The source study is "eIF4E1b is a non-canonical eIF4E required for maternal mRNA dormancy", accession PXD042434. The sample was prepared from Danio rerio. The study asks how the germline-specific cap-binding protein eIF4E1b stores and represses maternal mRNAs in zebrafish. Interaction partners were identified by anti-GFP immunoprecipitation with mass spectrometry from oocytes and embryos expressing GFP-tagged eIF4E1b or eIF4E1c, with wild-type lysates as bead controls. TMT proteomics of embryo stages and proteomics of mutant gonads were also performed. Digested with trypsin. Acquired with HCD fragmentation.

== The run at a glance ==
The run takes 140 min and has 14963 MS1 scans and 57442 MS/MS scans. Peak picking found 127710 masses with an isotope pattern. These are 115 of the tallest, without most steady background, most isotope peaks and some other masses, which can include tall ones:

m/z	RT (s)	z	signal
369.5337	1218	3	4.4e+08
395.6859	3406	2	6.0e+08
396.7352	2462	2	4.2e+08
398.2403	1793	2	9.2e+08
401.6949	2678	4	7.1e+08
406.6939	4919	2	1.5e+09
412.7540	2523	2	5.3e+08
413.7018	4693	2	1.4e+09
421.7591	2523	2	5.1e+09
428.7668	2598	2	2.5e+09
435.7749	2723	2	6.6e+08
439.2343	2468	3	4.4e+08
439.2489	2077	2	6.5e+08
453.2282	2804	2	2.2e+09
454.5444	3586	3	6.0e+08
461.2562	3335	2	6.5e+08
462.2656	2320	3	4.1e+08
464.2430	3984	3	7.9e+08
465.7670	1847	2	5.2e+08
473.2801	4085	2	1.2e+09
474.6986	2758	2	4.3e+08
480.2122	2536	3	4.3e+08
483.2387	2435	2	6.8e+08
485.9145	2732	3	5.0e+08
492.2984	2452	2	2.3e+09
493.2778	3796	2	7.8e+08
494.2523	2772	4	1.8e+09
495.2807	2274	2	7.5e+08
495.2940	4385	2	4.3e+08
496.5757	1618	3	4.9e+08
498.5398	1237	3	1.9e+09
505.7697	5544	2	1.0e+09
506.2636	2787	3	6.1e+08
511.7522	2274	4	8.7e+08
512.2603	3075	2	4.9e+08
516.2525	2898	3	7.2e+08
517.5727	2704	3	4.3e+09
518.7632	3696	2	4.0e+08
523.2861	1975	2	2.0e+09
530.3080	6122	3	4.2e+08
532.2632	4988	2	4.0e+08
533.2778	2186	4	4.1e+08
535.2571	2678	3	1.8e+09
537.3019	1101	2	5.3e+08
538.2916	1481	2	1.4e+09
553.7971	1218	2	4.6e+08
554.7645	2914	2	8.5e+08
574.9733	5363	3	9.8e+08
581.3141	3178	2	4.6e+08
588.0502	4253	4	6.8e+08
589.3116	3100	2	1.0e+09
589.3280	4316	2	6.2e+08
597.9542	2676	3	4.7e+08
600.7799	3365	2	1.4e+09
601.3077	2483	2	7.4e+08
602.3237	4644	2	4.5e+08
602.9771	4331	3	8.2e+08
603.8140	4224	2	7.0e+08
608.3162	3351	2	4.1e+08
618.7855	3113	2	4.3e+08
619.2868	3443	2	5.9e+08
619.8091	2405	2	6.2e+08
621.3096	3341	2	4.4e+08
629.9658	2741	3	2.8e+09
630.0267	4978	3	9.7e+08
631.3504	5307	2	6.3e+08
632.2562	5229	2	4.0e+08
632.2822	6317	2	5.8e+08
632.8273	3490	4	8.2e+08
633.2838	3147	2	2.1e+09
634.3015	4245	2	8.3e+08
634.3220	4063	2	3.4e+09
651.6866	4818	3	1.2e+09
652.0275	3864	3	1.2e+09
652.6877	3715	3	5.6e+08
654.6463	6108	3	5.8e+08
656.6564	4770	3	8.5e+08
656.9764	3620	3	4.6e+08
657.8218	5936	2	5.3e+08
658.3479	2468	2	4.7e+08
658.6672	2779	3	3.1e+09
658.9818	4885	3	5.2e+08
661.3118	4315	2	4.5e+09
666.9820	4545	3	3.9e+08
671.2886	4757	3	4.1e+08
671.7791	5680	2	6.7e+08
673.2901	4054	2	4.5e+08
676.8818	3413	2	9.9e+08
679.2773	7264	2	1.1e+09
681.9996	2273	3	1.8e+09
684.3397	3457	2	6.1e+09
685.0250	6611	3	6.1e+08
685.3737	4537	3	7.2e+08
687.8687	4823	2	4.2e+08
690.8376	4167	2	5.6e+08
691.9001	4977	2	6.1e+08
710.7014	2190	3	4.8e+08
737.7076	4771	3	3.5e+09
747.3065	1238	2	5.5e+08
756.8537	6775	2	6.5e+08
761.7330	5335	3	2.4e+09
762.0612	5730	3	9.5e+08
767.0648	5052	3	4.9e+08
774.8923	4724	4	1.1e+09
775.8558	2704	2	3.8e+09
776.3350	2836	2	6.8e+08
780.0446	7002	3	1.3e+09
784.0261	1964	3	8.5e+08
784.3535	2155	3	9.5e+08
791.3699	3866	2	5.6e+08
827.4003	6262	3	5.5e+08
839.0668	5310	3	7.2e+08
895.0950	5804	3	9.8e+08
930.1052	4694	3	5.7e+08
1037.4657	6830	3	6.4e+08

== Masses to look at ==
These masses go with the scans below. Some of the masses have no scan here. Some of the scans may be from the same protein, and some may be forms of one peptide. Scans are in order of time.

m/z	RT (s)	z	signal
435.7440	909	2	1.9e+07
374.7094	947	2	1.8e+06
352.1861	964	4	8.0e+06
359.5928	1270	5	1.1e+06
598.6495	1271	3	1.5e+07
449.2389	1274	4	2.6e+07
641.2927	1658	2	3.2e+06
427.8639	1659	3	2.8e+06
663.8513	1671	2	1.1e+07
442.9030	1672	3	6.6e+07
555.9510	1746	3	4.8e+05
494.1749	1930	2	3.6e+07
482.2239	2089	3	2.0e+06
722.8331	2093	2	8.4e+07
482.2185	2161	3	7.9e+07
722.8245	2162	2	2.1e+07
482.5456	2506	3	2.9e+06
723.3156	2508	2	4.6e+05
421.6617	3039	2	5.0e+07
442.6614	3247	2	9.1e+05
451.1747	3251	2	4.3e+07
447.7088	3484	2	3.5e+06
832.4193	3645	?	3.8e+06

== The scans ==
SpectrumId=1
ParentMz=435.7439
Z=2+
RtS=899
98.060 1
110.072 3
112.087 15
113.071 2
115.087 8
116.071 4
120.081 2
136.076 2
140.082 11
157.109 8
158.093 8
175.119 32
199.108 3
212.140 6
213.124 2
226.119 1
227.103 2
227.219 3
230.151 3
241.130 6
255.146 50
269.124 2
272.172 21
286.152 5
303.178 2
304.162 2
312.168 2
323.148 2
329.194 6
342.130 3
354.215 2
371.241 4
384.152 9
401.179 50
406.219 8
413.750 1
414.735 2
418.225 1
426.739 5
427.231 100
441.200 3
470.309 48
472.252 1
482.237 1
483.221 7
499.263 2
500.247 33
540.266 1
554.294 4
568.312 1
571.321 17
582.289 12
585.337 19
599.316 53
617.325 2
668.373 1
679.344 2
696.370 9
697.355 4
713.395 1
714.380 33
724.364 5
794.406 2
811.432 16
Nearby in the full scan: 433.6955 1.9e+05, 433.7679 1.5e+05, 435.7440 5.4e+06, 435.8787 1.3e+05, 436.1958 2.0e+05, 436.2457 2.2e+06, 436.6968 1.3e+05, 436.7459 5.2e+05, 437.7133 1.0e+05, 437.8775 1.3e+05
Candidate: REDVVPR
Confidence in the match: 99%
Source protein: Wilms tumor protein homolog (42sp43, A0A8M1NDU3)
Identified fragments:
y1: 175.12
y2: 272.17
y3: 371.24
y4: 470.31
y5: 585.34
y6: 714.38
b2: 286.15
b3: 401.18
b4: 500.25
b5: 599.32
b6: 696.37
y1-H2O: 157.11
y1-NH3: 158.09
y2-NH3: 255.15
y3-NH3: 354.22
y5-NH3: 568.31
y6-NH3: 697.36
b2-NH3: 269.12
b3-NH3: 384.15
b4-H2O: 482.24
b4-NH3: 483.22
b5-NH3: 582.29
b6-NH3: 679.34
a4: 472.25
a5: 571.32
a6: 668.37
precursor-H2O(2+): 426.74
precursor-NH3(2+): 427.23
immonium R-NH3: 112.09

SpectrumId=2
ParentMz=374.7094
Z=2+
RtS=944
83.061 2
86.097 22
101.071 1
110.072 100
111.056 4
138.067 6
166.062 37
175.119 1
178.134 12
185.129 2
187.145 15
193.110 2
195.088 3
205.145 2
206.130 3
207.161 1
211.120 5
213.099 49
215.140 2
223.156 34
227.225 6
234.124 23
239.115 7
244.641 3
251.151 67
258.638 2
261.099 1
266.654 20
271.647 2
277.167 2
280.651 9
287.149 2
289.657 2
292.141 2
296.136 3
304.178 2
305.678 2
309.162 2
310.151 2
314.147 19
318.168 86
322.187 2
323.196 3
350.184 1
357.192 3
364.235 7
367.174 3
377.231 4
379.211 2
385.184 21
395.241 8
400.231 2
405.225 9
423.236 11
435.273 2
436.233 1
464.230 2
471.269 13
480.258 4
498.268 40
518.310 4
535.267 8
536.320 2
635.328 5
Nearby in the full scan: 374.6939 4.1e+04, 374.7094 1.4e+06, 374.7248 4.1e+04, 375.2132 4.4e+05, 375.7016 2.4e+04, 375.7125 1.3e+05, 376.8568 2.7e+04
Candidate: LHLATHG
Confidence in the match: 98%
Source protein: Wilms tumor protein homolog (42sp43, A0A8M1NDU3)
Identified fragments:
y2: 213.10
y3: 314.15
y4: 385.18
y5: 498.27
y6: 635.33
y6(2+): 318.17
b2: 251.15
b3: 364.24
b4: 435.27
b5: 536.32
y2-H2O: 195.09
y3-H2O: 296.14
y4-H2O: 367.17
y5-H2O: 480.26
y6-H2O(2+): 309.16
b5-H2O: 518.31
a2: 223.16
int(LA): 185.13
int(TH-CO): 211.12
int(TH): 239.12
int(ATH-H2O): 292.14
int(ATH): 310.15
int(HLA): 322.19
int(HLAT): 423.24
immonium L/I: 86.10
immonium H: 110.07

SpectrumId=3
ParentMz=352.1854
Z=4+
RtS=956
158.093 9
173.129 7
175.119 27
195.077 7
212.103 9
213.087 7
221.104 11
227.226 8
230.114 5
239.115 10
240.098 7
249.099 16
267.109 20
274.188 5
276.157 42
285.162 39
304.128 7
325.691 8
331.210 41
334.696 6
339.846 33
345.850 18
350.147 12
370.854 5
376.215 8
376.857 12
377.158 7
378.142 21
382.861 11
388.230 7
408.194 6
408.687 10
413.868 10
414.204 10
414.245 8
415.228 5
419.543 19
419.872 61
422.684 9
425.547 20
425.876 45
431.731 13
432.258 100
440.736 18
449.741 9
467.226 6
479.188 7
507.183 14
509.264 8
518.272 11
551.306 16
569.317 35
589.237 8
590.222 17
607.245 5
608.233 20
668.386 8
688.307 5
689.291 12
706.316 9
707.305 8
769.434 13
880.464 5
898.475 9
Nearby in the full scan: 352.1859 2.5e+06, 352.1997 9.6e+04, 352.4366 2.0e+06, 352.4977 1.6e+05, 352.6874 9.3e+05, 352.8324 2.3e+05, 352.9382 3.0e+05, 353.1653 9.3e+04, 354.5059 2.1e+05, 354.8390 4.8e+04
Candidate: LQEHETVHTGVR
Confidence in the match: 99%
Source protein: Wilms tumor protein homolog (42sp43, A0A8M1NDU3)
Identified fragments:
y1: 175.12
y2: 274.19
y3: 331.21
y4: 432.26
y5: 569.32
y5(2+): 285.16
y6: 668.39
y6(2+): 334.70
y7: 769.43
y8: 898.48
y8(2+): 449.74
y9(2+): 518.27
y9(3+): 345.85
y1-NH3: 158.09
y4-H2O: 414.25
y4-NH3: 415.23
y5-H2O: 551.31
y5-H2O(2+): 276.16
y6-H2O(2+): 325.69
y7-H2O(2+): 376.22
y8-H2O: 880.46
y8-H2O(2+): 440.74
y9-H2O(2+): 509.26
int(HT-H2O): 221.10
int(HT): 239.12
int(EH-H2O): 249.10
int(EH): 267.11
int(HETV): 467.23

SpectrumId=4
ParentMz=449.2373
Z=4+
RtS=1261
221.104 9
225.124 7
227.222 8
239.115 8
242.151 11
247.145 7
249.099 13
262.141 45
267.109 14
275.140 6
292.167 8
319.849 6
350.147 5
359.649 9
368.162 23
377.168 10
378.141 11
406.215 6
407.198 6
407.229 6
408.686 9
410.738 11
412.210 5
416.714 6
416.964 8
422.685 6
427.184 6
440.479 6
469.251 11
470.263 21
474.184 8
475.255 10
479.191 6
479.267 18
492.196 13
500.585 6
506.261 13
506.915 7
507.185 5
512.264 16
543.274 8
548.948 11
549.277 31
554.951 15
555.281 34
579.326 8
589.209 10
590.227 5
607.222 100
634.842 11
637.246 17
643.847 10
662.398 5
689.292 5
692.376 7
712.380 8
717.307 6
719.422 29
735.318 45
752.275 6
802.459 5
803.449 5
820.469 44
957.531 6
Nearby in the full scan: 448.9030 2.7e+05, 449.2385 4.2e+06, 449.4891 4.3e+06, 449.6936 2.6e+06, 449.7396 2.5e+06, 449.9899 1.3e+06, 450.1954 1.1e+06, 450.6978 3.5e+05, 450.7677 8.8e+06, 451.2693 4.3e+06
Against scan 3, this peptide measures about 388.21 Da heavier. Moved by the same mass, divided by the ion's charge: that scan's y2 to 662.40 (y5 here), y3 to 719.42 (y6 here), y4 to 820.47 (y7 here), y5 to 957.53 (y8 here), y5(2+) to 479.27 (y8(2+) here).
Candidate: LQEHETVHTGVRPYK
Confidence in the match: 99%
Source protein: Wilms tumor protein homolog (42sp43, A0A8M1NDU3)
Identified fragments:
y3: 407.23
y5: 662.40
y6: 719.42
y7: 820.47
y7(2+): 410.74
y8: 957.53
y8(2+): 479.27
y8(3+): 319.85
y10(2+): 579.33
y11(2+): 643.85
y12(2+): 712.38
y12(3+): 475.26
b2: 242.15
y2-H2O: 292.17
y7-H2O: 802.46
y7-NH3: 803.45
y8-H2O(2+): 470.26
y11-H2O(2+): 634.84
b2-NH3: 225.12

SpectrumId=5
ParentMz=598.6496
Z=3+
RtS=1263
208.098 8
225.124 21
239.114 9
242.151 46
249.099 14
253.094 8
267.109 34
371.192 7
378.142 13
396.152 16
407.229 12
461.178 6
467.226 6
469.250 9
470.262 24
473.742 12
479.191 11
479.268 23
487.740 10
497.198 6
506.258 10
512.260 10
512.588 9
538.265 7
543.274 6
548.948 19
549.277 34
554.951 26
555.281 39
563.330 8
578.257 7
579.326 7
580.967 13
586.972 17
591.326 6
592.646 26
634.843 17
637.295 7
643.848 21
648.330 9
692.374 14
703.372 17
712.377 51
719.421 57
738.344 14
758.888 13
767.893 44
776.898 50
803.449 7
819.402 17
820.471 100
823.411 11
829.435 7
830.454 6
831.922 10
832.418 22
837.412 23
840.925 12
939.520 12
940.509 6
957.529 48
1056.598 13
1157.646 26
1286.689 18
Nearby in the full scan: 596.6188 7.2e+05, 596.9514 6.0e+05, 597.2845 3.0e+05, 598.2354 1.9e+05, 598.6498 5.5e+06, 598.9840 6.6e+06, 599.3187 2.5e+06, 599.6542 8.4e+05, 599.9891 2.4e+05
Same neutral mass as scan 4, at another charge and at about the same time. Shared peaks include scan 4's y3, y6, y7, y8, y8(2+), y10(2+), y11(2+) and y12(2+).
Candidate: LQEHETVHTGVRPYK
Confidence in the match: 99%
Source protein: Wilms tumor protein homolog (42sp43, A0A8M1NDU3)
Identified fragments:
y3: 407.23
y4: 563.33
y6: 719.42
y7: 820.47
y8: 957.53
y8(2+): 479.27
y9: 1056.60
y10: 1157.65
y10(2+): 579.33
y11: 1286.69
y11(2+): 643.85
y12(2+): 712.38
y13(2+): 776.90
y14(2+): 840.93
b2: 242.15
b3: 371.19
b5: 637.30
b6: 738.34
b7: 837.41
b8(2+): 487.74
b9(2+): 538.27
y7-NH3: 803.45
y8-H2O: 939.52
y8-NH3: 940.51
y8-H2O(2+): 470.26
y11-H2O(2+): 634.84
y12-H2O(2+): 703.37
y13-H2O(2+): 767.89
y14-H2O(2+): 831.92
y14-NH3(2+): 832.42
b2-NH3: 225.12
b7-H2O: 819.40
precursor-H2O(3+): 592.65
int(HT): 239.11
int(EH-H2O): 249.10
int(EH): 267.11
int(EHE-H2O): 378.14
int(EHE): 396.15
int(HETV): 467.23
int(EHET): 497.20

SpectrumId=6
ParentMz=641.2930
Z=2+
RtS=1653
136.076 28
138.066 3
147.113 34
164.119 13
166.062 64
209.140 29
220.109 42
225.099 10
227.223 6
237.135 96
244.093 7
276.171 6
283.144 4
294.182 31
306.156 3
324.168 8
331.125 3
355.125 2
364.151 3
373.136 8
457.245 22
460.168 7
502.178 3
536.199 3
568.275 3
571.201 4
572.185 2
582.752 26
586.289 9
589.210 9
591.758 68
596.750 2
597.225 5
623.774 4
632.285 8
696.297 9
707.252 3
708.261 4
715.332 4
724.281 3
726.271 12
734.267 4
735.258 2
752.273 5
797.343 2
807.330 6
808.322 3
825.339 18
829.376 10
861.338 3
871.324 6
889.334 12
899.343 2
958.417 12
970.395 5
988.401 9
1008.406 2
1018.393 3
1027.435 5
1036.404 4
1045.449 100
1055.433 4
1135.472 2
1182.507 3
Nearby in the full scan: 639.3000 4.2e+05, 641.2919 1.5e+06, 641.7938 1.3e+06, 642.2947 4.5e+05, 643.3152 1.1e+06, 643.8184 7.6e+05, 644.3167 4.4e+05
Candidate: VHSENEEYFK
Confidence in the match: 99%
Source protein: Wilms tumor protein homolog (42sp43, A0A8M1NDU3)
Identified fragments:
y1: 147.11
y2: 294.18
y3: 457.25
y4: 586.29
y5: 715.33
y6: 829.38
y7: 958.42
y8: 1045.45
y9: 1182.51
y9(2+): 591.76
b2: 237.14
b3: 324.17
b6: 696.30
b7: 825.34
b8: 988.40
b9: 1135.47
y2-H2O: 276.17
y4-H2O: 568.28
y8-H2O: 1027.44
y9-H2O(2+): 582.75
b3-H2O: 306.16
b7-H2O: 807.33
b8-H2O: 970.40
a2: 209.14
a7: 797.34
precursor-H2O(2+): 632.29
int(HS): 225.10
int(EN): 244.09
int(SEN): 331.13
int(ENE-H2O): 355.13
int(ENE): 373.14
int(SENE): 460.17
int(ENEE): 502.18
int(NEEY): 536.20
immonium Y: 136.08

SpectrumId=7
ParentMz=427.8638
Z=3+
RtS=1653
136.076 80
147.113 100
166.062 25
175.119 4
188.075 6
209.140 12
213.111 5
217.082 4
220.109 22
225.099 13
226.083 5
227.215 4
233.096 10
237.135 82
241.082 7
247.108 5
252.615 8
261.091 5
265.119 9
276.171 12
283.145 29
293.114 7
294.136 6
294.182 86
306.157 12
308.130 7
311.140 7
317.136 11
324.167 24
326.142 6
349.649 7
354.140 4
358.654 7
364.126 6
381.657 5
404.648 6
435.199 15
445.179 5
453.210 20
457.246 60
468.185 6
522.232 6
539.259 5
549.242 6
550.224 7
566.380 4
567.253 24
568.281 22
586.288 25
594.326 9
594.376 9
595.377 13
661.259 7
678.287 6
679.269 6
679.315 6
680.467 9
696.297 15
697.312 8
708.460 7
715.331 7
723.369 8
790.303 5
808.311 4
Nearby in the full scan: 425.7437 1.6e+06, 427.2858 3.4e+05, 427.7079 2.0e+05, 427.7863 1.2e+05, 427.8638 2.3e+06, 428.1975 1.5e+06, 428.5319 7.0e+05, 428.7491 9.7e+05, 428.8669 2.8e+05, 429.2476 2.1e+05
Same neutral mass as scan 6, in a different charge state and at about the same time. Shared peaks include scan 6's b2, b3, b6, y1, y2, y3, y4 and y5.
Candidate: VHSENEEYFK
Confidence in the match: 99%
Source protein: Wilms tumor protein homolog (42sp43, A0A8M1NDU3)
Identified fragments:
y1: 147.11
y2: 294.18
y3: 457.25
y4: 586.29
y5: 715.33
b2: 237.14
b3: 324.17
b4: 453.21
b5: 567.25
b6: 696.30
y2-H2O: 276.17
y4-H2O: 568.28
b3-H2O: 306.16
b4-H2O: 435.20
b5-H2O: 549.24
b5-NH3: 550.22
b6-H2O: 678.29
b6-NH3: 679.27
b7-NH3: 808.31
a2: 209.14
a5: 539.26
int(SE): 217.08
int(HS): 225.10
int(EY-CO): 265.12
int(YF-CO): 283.15
int(EY): 293.11
int(YF): 311.14
int(HSE): 354.14
int(HSEN): 468.19
immonium Y: 136.08

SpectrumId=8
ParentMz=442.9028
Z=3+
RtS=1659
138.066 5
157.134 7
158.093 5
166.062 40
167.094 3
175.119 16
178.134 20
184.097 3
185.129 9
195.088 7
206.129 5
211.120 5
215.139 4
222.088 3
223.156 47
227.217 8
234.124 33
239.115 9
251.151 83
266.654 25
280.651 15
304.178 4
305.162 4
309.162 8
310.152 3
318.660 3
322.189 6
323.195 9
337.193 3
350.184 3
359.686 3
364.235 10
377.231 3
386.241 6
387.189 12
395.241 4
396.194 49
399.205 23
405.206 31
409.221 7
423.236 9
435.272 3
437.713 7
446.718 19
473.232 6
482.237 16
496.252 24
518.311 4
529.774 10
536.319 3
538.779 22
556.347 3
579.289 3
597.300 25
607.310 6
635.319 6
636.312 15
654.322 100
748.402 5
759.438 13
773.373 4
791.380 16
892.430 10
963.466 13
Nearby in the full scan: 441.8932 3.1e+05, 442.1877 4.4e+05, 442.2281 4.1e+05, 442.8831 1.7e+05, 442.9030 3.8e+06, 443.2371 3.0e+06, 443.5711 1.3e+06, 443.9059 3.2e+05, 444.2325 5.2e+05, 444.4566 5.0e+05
Relative to scan 2, the neutral mass is about 578.28 Da heavier. The peaks in common include scan 2's b2, b3, b4 and b5. Moved by the same mass, divided by the ion's charge: that scan's y2 to 791.38 (y7 here), y3 to 892.43 (y8 here), y4 to 963.47 (y9 here), y6(2+) to 607.31 (y11(2+) here).
Candidate: LHLATHGTSSFR
Confidence in the match: 99%
Source protein: Wilms tumor protein homolog (42sp43, A0A8M1NDU3)
Identified fragments:
y1: 175.12
y2: 322.19
y3: 409.22
y4: 496.25
y5: 597.30
y6: 654.32
y7: 791.38
y7(2+): 396.19
y8: 892.43
y8(2+): 446.72
y9: 963.47
y9(2+): 482.24
y10(2+): 538.78
y11(2+): 607.31
y11(3+): 405.21
b2: 251.15
b3: 364.24
b4: 435.27
b5: 536.32
b6(2+): 337.19
y1-NH3: 158.09
y2-H2O: 304.18
y2-NH3: 305.16
y5-H2O: 579.29
y6-H2O: 636.31
y6-H2O(2+): 318.66
y7-H2O: 773.37
y7-H2O(2+): 387.19
y8-H2O(2+): 437.71
y9-H2O(2+): 473.23
y10-H2O(2+): 529.77
b5-H2O: 518.31
a2: 223.16
int(LA-CO): 157.13
int(HG-CO): 167.09
int(LA): 185.13
int(HG): 195.09
int(TH-CO): 211.12
int(TH): 239.12
int(ATH): 310.15
int(HLAT): 423.24

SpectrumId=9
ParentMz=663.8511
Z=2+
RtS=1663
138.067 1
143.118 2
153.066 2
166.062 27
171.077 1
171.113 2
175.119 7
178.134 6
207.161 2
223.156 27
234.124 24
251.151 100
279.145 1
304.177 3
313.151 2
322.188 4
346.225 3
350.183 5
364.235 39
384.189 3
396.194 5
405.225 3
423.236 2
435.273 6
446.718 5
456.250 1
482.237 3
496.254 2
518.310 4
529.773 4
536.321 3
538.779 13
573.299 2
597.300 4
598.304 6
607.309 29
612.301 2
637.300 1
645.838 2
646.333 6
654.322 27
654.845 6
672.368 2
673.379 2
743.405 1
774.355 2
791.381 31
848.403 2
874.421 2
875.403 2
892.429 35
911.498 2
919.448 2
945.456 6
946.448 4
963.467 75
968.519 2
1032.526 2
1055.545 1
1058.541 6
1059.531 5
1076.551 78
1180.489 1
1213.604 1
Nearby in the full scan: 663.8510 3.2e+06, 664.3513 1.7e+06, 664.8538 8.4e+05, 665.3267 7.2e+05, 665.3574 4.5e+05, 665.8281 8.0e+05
Same neutral mass as scan 8, at another charge and at about the same time. Shared peaks include scan 8's y7, y7(2+), y8, y8(2+), y9, y9(2+), y10(2+) and y11(2+).
Candidate: LHLATHGTSSFR
Confidence in the match: 99%
Source protein: Wilms tumor protein homolog (42sp43, A0A8M1NDU3)
Identified fragments:
y1: 175.12
y2: 322.19
y4: 496.25
y5: 597.30
y6: 654.32
y7: 791.38
y7(2+): 396.19
y8: 892.43
y8(2+): 446.72
y9: 963.47
y9(2+): 482.24
y10: 1076.55
y10(2+): 538.78
y11: 1213.60
y11(2+): 607.31
b2: 251.15
b3: 364.24
b4: 435.27
b5: 536.32
b6: 673.38
y2-H2O: 304.18
y6-NH3: 637.30
y7-NH3: 774.36
y8-H2O: 874.42
y8-NH3: 875.40
y9-H2O: 945.46
y9-NH3: 946.45
y10-H2O: 1058.54
y10-NH3: 1059.53
y10-H2O(2+): 529.77
y11-H2O(2+): 598.30
b3-H2O: 346.23
b5-H2O: 518.31
a2: 223.16
precursor-H2O(2+): 654.85
int(HLAT): 423.24

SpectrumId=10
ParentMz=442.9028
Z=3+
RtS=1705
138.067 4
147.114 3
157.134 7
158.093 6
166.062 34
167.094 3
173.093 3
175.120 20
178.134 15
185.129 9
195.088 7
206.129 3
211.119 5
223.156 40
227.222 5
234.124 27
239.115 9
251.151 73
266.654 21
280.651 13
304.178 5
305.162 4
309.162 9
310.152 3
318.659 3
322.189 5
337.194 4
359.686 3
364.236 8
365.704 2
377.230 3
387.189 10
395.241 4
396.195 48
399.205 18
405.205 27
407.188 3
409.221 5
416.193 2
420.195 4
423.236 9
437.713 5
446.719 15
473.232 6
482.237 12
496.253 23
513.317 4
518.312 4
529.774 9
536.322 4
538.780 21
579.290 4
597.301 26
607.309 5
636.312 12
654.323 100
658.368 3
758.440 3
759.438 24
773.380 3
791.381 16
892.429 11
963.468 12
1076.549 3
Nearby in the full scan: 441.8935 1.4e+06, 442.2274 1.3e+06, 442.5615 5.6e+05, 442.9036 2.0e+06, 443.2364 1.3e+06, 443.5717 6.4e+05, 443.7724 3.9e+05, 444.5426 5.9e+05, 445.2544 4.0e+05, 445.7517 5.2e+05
Same precursor as scan 8. Recurring here: scan 8's y7(2+), y8, y8(2+), y9, y9(2+), y10(2+), y11(2+) and y11(3+).
Candidate: LHLATHGTSSFR
Confidence in the match: 99%
Source protein: Wilms tumor protein homolog (42sp43, A0A8M1NDU3)
Identified fragments:
y1: 175.12
y2: 322.19
y3: 409.22
y4: 496.25
y5: 597.30
y6: 654.32
y7: 791.38
y7(2+): 396.20
y8: 892.43
y8(2+): 446.72
y9: 963.47
y9(2+): 482.24
y10: 1076.55
y10(2+): 538.78
y11(2+): 607.31
y11(3+): 405.21
b2: 251.15
b3: 364.24
b5: 536.32
b6(2+): 337.19
b7(2+): 365.70
y1-NH3: 158.09
y2-H2O: 304.18
y2-NH3: 305.16
y5-H2O: 579.29
y6-H2O: 636.31
y6-H2O(2+): 318.66
y7-H2O(2+): 387.19
y8-H2O(2+): 437.71
y9-H2O(2+): 473.23
y10-H2O(2+): 529.77
b5-H2O: 518.31
a2: 223.16
int(LA-CO): 157.13
int(HG-CO): 167.09
int(AT): 173.09
int(LA): 185.13
int(HG): 195.09
int(TH-CO): 211.12
int(TH): 239.12
int(ATH): 310.15
int(HLAT): 423.24

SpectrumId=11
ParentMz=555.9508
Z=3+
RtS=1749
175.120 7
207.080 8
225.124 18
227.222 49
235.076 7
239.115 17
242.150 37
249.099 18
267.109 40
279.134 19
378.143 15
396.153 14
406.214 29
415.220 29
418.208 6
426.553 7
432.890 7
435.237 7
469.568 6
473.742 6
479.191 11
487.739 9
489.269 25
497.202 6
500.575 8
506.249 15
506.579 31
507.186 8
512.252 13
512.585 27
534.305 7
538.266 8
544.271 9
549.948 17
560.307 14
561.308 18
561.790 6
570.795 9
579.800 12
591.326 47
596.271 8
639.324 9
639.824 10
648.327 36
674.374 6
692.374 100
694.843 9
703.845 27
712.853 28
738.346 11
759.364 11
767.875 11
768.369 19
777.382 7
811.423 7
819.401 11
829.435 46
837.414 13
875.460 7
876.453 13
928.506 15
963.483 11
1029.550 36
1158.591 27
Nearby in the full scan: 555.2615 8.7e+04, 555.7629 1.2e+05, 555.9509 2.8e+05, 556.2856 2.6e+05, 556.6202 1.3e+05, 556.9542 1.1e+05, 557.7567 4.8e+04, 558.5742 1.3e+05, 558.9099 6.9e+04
Relative to scan 4, the neutral mass is about 128.09 Da lighter. Shared peaks include scan 4's b2. Moved by the same mass: that scan's y3 to 279.13 (y2 here), y5 to 534.31 (y4 here), y6 to 591.33 (y5 here), y7 to 692.37 (y6 here), y8 to 829.44 (y7 here).
Candidate: LQEHETVHTGVRPY
Confidence in the match: 99%
Source protein: Wilms tumor protein homolog (42sp43, A0A8M1NDU3)
Identified fragments:
y2: 279.13
y3: 435.24
y4: 534.31
y5: 591.33
y6: 692.37
y7: 829.44
y7(2+): 415.22
y8: 928.51
y9: 1029.55
y10: 1158.59
y10(2+): 579.80
y11(2+): 648.33
y12(2+): 712.85
b2: 242.15
b6: 738.35
b7: 837.41
b8(2+): 487.74
b9(2+): 538.27
y3-NH3: 418.21
y7-H2O: 811.42
y7-H2O(2+): 406.21
y10-H2O(2+): 570.80
y11-H2O(2+): 639.32
y11-NH3(2+): 639.82
y12-H2O(2+): 703.85
y13-H2O(2+): 767.88
y13-NH3(2+): 768.37
b2-NH3: 225.12
b7-H2O: 819.40
precursor-H2O(3+): 549.95
int(HT): 239.12
int(EH-H2O): 249.10
int(EH): 267.11
int(EHE-H2O): 378.14
int(EHE): 396.15
int(EHET): 497.20

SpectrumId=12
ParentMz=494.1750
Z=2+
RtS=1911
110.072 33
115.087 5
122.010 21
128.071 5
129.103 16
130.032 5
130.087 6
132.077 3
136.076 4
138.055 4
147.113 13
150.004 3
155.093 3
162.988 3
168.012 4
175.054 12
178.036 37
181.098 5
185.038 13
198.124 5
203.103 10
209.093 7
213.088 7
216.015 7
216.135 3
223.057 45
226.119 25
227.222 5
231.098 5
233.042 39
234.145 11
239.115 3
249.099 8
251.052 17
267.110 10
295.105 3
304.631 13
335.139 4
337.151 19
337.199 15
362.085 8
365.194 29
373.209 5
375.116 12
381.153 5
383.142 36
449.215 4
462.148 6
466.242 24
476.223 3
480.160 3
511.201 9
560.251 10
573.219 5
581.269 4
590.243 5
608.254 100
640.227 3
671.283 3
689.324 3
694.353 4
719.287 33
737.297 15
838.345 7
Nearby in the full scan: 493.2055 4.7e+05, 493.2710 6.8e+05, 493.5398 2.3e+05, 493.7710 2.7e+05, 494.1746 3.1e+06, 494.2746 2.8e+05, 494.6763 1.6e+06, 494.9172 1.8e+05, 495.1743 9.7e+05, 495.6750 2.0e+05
Candidate: C[+45.9877]TEPQC[+45.9877]SK
Confidence in the match: 90%
Source protein: Wilms tumor protein homolog (42sp43, A0A8M1NDU3)
Identified fragments:
y1: 147.11
y2: 234.15
y3: 383.14
y4: 511.20
y5: 608.25
y5(2+): 304.63
y6: 737.30
y7: 838.35
b2: 251.05
y1-H2O: 129.10
y1-NH3: 130.09
y2-H2O: 216.14
y5-H2O: 590.24
y6-H2O: 719.29
b2-H2O: 233.04
b3-H2O: 362.09
a1: 122.01
a2: 223.06
int(PQ-CO): 198.12
int(TE-CO): 203.10
int(TE-H2O): 213.09
int(PQ): 226.12
int(TE): 231.10
int(PQC[+45.9877]): 375.12
int(PQC[+45.9877]S): 462.15
Another precursor seems to contribute: REQTSSVIDYQR, charge 3, m/z 494.58; its peaks: y3 466.24, y4 581.27, b6 689.32, y5 694.35

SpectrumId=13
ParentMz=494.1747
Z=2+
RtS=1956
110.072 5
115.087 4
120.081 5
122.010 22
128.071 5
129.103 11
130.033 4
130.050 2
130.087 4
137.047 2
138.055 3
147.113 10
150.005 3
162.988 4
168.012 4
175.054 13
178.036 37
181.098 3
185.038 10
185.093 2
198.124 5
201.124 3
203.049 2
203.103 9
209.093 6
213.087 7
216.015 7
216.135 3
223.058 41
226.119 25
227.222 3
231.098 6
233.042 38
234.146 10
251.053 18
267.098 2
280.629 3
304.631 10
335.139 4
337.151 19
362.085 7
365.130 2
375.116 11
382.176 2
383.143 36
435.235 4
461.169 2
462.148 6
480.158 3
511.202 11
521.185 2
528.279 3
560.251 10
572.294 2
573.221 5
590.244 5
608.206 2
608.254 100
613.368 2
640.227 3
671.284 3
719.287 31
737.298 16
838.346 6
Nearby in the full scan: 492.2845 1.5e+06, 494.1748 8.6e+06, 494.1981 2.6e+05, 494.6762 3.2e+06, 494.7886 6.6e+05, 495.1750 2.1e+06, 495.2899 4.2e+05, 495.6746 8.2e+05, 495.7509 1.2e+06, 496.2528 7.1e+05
The same precursor as scan 12. Shared peaks include that scan's y1, y2, y3, y4, y5, y5(2+), y6 and y7.
Candidate: C[+45.9877]TEPQC[+45.9877]SK
Confidence in the match: 90%
Source protein: Wilms tumor protein homolog (42sp43, A0A8M1NDU3)
Identified fragments:
y1: 147.11
y2: 234.15
y3: 383.14
y4: 511.20
y5: 608.25
y5(2+): 304.63
y6: 737.30
y7: 838.35
b2: 251.05
y1-H2O: 129.10
y1-NH3: 130.09
y2-H2O: 216.14
y3-H2O: 365.13
y5-H2O: 590.24
y6-H2O: 719.29
b2-H2O: 233.04
b3-H2O: 362.09
a1: 122.01
a2: 223.06
int(PQ-CO): 198.12
int(TE-CO): 203.10
int(TE-H2O): 213.09
int(PQ): 226.12
int(TE): 231.10
int(PQC[+45.9877]): 375.12
int(PQC[+45.9877]S): 462.15

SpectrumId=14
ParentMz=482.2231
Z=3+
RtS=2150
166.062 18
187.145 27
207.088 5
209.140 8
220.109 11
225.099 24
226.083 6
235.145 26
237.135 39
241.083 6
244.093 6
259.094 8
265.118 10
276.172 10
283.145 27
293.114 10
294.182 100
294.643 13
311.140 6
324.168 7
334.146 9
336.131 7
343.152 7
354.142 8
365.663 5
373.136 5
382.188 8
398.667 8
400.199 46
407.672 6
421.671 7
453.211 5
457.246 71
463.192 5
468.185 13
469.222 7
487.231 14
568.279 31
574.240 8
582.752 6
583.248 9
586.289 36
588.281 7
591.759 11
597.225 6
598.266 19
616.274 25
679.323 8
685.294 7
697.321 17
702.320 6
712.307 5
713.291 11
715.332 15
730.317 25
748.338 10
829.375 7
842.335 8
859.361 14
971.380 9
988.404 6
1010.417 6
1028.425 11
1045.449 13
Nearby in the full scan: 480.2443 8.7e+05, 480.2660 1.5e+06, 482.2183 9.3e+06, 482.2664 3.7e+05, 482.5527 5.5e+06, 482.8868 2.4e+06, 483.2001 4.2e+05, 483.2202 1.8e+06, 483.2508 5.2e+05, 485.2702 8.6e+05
Against scan 6, this peptide measures about 163.08 Da heavier. The peaks in common include scan 6's y2, y3, y4, y5, y6, y8 and y9(2+). Moved by the same mass: that scan's b3 to 487.23 (b4 here), b6 to 859.36 (b7 here), b7 to 988.40 (b8 here).
Candidate: YVHSENEEYFK
Confidence in the match: 90%
Source protein: Wilms tumor protein homolog (42sp43, A0A8M1NDU3)
Identified fragments:
y2: 294.18
y3: 457.25
y4: 586.29
y5: 715.33
y6: 829.38
y8: 1045.45
y9(2+): 591.76
b3: 400.20
b4: 487.23
b5: 616.27
b6: 730.32
b6(2+): 365.66
b7: 859.36
b8: 988.40
y2-H2O: 276.17
y4-H2O: 568.28
y5-H2O: 697.32
y8-NH3: 1028.43
y9-H2O(2+): 582.75
y9-NH3(2+): 583.25
b3-H2O: 382.19
b4-H2O: 469.22
b5-H2O: 598.27
b6-H2O: 712.31
b6-NH3: 713.29
b7-NH3: 842.34
b7-NH3(2+): 421.67
b8-NH3: 971.38
a2: 235.15
a5: 588.28
a6: 702.32
int(HS-H2O): 207.09
int(VH-CO): 209.14
int(HS): 225.10
int(EN-H2O): 226.08
int(VH): 237.14
int(EE-H2O): 241.08
int(EN): 244.09
int(EE): 259.09
int(EY-CO): 265.12
int(YF-CO): 283.15
int(EY): 293.11
int(YF): 311.14
int(VHS): 324.17
int(HSE-H2O): 336.13
int(HSE): 354.14
int(ENE): 373.14
int(VHSE): 453.21
int(HSEN): 468.19

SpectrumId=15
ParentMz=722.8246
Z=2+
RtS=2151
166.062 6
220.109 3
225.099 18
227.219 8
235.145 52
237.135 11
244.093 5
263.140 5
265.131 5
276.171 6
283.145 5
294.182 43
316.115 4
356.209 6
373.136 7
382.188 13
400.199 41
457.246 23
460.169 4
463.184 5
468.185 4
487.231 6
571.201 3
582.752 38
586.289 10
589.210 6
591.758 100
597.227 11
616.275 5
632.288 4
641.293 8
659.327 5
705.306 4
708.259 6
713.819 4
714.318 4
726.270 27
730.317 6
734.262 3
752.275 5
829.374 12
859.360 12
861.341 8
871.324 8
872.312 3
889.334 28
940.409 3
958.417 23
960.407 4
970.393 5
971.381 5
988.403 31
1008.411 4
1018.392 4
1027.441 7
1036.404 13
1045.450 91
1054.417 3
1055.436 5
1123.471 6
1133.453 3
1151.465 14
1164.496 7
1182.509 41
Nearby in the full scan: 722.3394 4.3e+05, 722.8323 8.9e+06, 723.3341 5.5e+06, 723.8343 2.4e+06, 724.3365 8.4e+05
The same neutral mass as scan 14, at another charge and at about the same time. Recurring here: that scan's b7, b8, y2, y3, y4, y6, y8 and y9(2+).
Candidate: YVHSENEEYFK
Confidence in the match: 99%
Source protein: Wilms tumor protein homolog (42sp43, A0A8M1NDU3)
Identified fragments:
y2: 294.18
y3: 457.25
y4: 586.29
y6: 829.37
y7: 958.42
y8: 1045.45
y9: 1182.51
y9(2+): 591.76
y10(2+): 641.29
b2: 263.14
b3: 400.20
b4: 487.23
b5: 616.28
b6: 730.32
b7: 859.36
b8: 988.40
b9: 1151.47
y2-H2O: 276.17
y7-H2O: 940.41
y8-H2O: 1027.44
y9-H2O: 1164.50
y9-H2O(2+): 582.75
y10-H2O(2+): 632.29
b3-H2O: 382.19
b8-H2O: 970.39
b8-NH3: 971.38
b9-H2O: 1133.45
a2: 235.15
a8: 960.41
a9: 1123.47
precursor-H2O(2+): 713.82
precursor-NH3(2+): 714.32
int(HS): 225.10
int(VH): 237.14
int(EN): 244.09
int(ENE): 373.14
int(SENE): 460.17
int(HSEN): 468.19

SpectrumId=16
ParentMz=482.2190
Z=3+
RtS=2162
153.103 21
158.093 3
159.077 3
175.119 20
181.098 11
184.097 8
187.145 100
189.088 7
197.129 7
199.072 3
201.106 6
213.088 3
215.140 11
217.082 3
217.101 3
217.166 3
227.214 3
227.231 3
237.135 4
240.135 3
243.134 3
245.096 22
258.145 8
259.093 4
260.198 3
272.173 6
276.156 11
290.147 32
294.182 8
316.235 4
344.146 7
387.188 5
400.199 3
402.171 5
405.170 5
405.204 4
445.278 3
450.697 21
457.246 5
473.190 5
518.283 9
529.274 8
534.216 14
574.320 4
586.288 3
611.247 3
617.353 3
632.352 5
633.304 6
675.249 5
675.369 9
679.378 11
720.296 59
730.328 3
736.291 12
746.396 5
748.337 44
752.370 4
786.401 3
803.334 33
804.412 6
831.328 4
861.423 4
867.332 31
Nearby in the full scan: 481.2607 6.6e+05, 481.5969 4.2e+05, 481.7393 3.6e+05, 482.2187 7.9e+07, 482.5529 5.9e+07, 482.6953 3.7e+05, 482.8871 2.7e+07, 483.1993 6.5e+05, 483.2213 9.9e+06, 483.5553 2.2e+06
The same neutral mass as scan 15, in a different charge state and at about the same time. Shared peaks include that scan's b3, y2, y3 and y4.
Candidate: YVHSENEEYFK
Confidence in the match: 90%
Source protein: Wilms tumor protein homolog (42sp43, A0A8M1NDU3)
Identified fragments:
y2: 294.18
y3: 457.25
y4: 586.29
b3: 400.20

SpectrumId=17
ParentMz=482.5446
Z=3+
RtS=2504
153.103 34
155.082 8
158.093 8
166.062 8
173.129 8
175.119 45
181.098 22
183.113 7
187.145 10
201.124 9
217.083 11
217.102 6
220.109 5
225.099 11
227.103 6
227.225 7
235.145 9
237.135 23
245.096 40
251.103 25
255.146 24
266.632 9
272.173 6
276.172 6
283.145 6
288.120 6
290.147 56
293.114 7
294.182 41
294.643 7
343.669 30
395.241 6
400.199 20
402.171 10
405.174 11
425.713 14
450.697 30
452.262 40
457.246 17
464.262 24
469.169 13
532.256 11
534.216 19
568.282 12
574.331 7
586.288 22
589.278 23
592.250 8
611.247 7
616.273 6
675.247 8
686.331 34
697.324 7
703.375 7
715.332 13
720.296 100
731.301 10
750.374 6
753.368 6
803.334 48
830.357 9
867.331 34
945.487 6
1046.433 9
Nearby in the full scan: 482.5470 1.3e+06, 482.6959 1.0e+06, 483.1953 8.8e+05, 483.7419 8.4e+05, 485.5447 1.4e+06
Relative to scan 14, the neutral mass is about 0.96 Da heavier. Shared peaks include that scan's b3, b5, y2, y3, y4 and y5. Moved by the same mass, divided by the ion's charge: scan 14's y6 to 830.36, y8 to 1046.43, y9(2+) to 592.25.
Candidate: YVHSEN[Deamidated]EEYFK
Confidence in the match: 99%
Source protein: Wilms tumor protein homolog (42sp43, A0A8M1NDU3)
Identified fragments:
y2: 294.18
y3: 457.25
y4: 586.29
y5: 715.33
y6: 830.36
y8: 1046.43
y9(2+): 592.25
b3: 400.20
b5: 616.27
b6: 731.30
y2-H2O: 276.17
y4-H2O: 568.28
y5-H2O: 697.32
a2: 235.15

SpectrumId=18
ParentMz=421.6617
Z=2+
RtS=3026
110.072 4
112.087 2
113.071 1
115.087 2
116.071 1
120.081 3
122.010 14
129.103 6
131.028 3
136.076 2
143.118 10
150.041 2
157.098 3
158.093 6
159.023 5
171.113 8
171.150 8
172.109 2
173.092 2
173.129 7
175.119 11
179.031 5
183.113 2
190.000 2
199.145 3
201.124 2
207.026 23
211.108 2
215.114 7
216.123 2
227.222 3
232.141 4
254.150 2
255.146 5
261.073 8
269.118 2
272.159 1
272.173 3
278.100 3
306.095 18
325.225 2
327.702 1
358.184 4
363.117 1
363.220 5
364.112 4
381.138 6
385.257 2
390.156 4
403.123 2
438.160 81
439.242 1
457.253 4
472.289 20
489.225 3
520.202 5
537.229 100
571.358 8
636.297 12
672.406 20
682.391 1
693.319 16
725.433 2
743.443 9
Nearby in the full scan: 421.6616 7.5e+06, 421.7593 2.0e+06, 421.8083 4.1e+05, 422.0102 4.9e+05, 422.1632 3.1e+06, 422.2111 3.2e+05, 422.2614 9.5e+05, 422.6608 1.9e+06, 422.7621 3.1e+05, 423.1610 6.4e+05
Candidate: C[+45.9877]GVVGC[+45.9877]GR
Confidence in the match: 90%
Source protein: Wilms tumor protein homolog (42sp43, A0A8M1NDU3)
Identified fragments:
y1: 175.12
y2: 232.14
y3: 381.14
y4: 438.16
y5: 537.23
y5(2+): 269.12
y6: 636.30
y7: 693.32
b2: 207.03
b3: 306.10
y1-NH3: 158.09
y2-NH3: 215.11
y3-NH3: 364.11
y5-NH3: 520.20
a1: 122.01
a2: 179.03
a3: 278.10
int(GV-CO): 129.10
int(GV): 157.10
int(VV-CO): 171.15
int(VV): 199.15
int(VGC[+45.9877]G): 363.12
immonium R-NH3: 112.09

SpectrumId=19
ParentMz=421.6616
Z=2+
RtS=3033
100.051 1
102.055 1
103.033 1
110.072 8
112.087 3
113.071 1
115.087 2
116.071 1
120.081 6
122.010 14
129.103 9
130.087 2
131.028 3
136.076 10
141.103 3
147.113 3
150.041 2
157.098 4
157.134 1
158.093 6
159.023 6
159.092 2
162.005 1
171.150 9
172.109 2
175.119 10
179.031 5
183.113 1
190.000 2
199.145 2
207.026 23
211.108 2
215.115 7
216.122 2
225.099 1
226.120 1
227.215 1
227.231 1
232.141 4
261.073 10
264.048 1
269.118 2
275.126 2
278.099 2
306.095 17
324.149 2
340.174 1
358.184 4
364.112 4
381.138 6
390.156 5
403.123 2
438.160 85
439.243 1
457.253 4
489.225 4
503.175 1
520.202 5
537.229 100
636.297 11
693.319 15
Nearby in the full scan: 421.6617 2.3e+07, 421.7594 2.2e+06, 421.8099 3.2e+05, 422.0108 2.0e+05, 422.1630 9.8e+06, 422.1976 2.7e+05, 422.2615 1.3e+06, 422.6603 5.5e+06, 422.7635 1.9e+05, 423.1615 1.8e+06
The same precursor as scan 18 and at about the same time. Recurring here: scan 18's y1, y2, y3, y4, y5, y5(2+), y6 and y7.
Candidate: C[+45.9877]GVVGC[+45.9877]GR
Confidence in the match: 90%
Source protein: Wilms tumor protein homolog (42sp43, A0A8M1NDU3)
Identified fragments:
y1: 175.12
y2: 232.14
y3: 381.14
y4: 438.16
y5: 537.23
y5(2+): 269.12
y6: 636.30
y7: 693.32
b2: 207.03
b3: 306.10
y1-NH3: 158.09
y2-NH3: 215.12
y3-NH3: 364.11
y5-NH3: 520.20
a1: 122.01
a2: 179.03
a3: 278.10
int(GV-CO): 129.10
int(GV): 157.10
int(VV-CO): 171.15
int(VV): 199.15
int(GC[+45.9877]G): 264.05
immonium R-NH3: 112.09

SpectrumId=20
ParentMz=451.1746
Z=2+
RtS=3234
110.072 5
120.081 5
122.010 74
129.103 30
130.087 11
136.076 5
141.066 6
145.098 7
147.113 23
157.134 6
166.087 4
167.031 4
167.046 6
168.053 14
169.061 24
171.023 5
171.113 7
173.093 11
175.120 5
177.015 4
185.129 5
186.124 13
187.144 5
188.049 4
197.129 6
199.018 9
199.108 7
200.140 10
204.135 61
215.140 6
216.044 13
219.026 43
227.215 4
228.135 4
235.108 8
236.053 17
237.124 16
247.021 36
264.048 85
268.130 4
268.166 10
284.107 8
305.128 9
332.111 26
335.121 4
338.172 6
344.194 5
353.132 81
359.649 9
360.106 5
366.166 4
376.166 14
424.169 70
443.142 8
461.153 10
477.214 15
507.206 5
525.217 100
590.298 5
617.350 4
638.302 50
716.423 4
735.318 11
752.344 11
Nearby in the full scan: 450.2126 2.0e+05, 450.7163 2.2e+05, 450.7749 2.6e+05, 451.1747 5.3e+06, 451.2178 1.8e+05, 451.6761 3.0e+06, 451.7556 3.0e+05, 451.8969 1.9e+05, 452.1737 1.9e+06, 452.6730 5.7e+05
Candidate: C[+45.9877]NITAC[+45.9877]GK
Confidence in the match: 90%
Source protein: Wilms tumor protein homolog (42sp43, A0A8M1NDU3)
Identified fragments:
y1: 147.11
y2: 204.14
y3: 353.13
y4: 424.17
y5: 525.22
y6: 638.30
y7: 752.34
b2: 264.05
y1-H2O: 129.10
y1-NH3: 130.09
y2-H2O: 186.12
y3-H2O: 335.12
y5-H2O: 507.21
y7-NH3: 735.32
b2-NH3: 247.02
b3-NH3: 360.11
b4-NH3: 461.15
a1: 122.01
a2: 236.05
int(TA-CO): 145.10
int(TA): 173.09
int(IT-CO): 187.14
int(IT-H2O): 197.13
int(NI-CO): 200.14
int(IT): 215.14
int(NI): 228.14

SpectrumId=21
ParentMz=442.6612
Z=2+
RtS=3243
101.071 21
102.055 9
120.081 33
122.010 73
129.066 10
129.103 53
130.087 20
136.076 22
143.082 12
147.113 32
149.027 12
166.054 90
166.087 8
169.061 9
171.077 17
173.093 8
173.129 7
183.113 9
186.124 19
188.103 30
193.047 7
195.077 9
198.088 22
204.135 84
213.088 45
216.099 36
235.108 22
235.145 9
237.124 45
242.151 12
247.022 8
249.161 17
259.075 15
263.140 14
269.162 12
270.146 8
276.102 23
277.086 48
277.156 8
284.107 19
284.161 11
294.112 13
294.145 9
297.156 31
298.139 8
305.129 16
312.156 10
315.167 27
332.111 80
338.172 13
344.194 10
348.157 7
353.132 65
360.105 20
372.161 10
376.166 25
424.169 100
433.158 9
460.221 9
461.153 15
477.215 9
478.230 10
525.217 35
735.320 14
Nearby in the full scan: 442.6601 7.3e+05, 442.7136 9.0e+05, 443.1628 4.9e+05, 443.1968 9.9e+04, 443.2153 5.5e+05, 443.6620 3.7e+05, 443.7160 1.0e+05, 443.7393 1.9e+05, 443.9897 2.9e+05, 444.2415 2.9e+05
Candidate: C[+45.9877]N[-17.0265]ITAC[+45.9877]GK
Confidence in the match: 40%
Source protein: Wilms tumor protein homolog (42sp43, A0A8M1NDU3), if the peptide is right
Identified fragments:
y1: 147.11
y2: 204.14
y3: 353.13
y4: 424.17
y5: 525.22
y7: 735.32
b2: 247.02
b3: 360.11
b4: 461.15
y1-H2O: 129.10
y1-NH3: 130.09
y2-H2O: 186.12
a1: 122.01
a3: 332.11
a4: 433.16
int(N[-17.0265]IT-H2O): 294.15
int(N[-17.0265]IT): 312.16

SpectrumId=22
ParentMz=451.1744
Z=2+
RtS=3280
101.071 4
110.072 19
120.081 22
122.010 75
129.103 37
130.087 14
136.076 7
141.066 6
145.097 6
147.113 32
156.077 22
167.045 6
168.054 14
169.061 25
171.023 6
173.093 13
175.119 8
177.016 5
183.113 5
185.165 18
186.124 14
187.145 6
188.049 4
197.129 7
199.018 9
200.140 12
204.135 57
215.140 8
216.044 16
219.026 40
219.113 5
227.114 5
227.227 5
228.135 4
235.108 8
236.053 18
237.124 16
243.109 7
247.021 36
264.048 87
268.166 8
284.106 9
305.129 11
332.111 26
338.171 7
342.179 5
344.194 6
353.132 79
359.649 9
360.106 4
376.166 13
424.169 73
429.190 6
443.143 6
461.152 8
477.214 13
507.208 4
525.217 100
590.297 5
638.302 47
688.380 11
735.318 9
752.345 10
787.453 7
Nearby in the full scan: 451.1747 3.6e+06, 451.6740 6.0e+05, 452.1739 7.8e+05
Same precursor as scan 20. Shared peaks include scan 20's b2, y1, y2, y3, y4, y5, y6 and y7.
Candidate: C[+45.9877]NITAC[+45.9877]GK
Confidence in the match: 90%
Source protein: Wilms tumor protein homolog (42sp43, A0A8M1NDU3)
Identified fragments:
y1: 147.11
y2: 204.14
y3: 353.13
y4: 424.17
y5: 525.22
y6: 638.30
y7: 752.35
b2: 264.05
y1-H2O: 129.10
y1-NH3: 130.09
y2-H2O: 186.12
y5-H2O: 507.21
y7-NH3: 735.32
b2-NH3: 247.02
b3-NH3: 360.11
b4-NH3: 461.15
a1: 122.01
a2: 236.05
int(TA-CO): 145.10
int(TA): 173.09
int(IT-CO): 187.15
int(IT-H2O): 197.13
int(NI-CO): 200.14
int(IT): 215.14
int(NI): 228.14

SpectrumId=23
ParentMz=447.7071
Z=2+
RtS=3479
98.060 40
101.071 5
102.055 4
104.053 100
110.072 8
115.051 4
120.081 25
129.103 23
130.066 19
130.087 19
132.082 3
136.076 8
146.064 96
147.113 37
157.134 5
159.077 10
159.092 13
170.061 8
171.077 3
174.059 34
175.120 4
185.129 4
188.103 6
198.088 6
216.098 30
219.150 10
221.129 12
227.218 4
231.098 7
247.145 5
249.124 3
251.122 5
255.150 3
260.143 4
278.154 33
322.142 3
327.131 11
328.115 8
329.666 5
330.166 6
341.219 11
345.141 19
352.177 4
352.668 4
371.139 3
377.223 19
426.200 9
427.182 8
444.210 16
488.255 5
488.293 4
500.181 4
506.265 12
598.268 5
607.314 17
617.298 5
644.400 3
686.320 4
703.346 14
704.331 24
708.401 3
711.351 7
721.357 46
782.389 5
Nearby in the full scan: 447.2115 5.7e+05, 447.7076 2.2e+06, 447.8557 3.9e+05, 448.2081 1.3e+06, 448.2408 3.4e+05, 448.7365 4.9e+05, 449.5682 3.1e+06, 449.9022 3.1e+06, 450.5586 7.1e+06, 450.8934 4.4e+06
Candidate: [Acetyl]-MNTEVMK
Confidence in the match: 99%
Source protein: Wilms tumor protein homolog (42sp43, A0A8M1NDU3)
Identified fragments:
y1: 147.11
y2: 278.15
y3: 377.22
y4: 506.27
y5: 607.31
y6: 721.36
b1: 174.06
y1-H2O: 129.10
y1-NH3: 130.09
y2-H2O: 260.14
y4-H2O: 488.26
y6-H2O: 703.35
y6-NH3: 704.33
y6-H2O(2+): 352.18
y6-NH3(2+): 352.67
b3-H2O: 371.14
b4-H2O: 500.18
a1: 146.06
int(NT-CO): 188.10
int(NT-H2O): 198.09
int(NT): 216.10
int(TE): 231.10
int(NTE-H2O): 327.13
int(TEV): 330.17
int(NTE): 345.14
int(NTEV): 444.21
immonium E: 102.06
immonium M: 104.05

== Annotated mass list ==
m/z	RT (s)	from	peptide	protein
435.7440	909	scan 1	REDVVPR	42sp43
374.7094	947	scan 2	LHLATHG	42sp43
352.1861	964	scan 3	LQEHETVHTGVR	42sp43
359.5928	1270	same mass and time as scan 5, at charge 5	LQEHETVHTGVRPYK	42sp43
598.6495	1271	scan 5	LQEHETVHTGVRPYK	42sp43
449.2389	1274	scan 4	LQEHETVHTGVRPYK	42sp43
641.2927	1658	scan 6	VHSENEEYFK	42sp43
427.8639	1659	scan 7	VHSENEEYFK	42sp43
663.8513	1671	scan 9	LHLATHGTSSFR	42sp43
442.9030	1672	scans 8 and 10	LHLATHGTSSFR	42sp43
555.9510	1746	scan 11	LQEHETVHTGVRPY	42sp43
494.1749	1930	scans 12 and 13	C[+45.9877]TEPQC[+45.9877]SK	42sp43
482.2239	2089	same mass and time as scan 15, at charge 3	YVHSENEEYFK	42sp43
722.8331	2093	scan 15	YVHSENEEYFK	42sp43
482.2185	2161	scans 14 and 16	YVHSENEEYFK	42sp43
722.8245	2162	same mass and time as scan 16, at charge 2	YVHSENEEYFK	42sp43
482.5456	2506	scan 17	YVHSEN[Deamidated]EEYFK	42sp43
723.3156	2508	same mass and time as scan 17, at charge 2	YVHSEN[Deamidated]EEYFK	42sp43
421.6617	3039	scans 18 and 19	C[+45.9877]GVVGC[+45.9877]GR	42sp43
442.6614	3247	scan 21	C[+45.9877]N[-17.0265]ITAC[+45.9877]GK (only a guess)	42sp43, if the peptide is right
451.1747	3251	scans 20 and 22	C[+45.9877]NITAC[+45.9877]GK	42sp43
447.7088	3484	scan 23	[Acetyl]-MNTEVMK	42sp43
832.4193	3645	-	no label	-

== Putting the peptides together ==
- Scans 1, 2, 3, 4, 5, 6, 7, 8, 9, 10, 11, 12, 13, 14, 15, 16, 17, 18, 19, 20, 22 and 23: 12 peptides of Wilms tumor protein homolog (42sp43, A0A8M1NDU3). These scans cover residues 1-14, 35-57, 80-87, 101-119 and 129-140 of its 366 residues. Scan 21 may belong here too.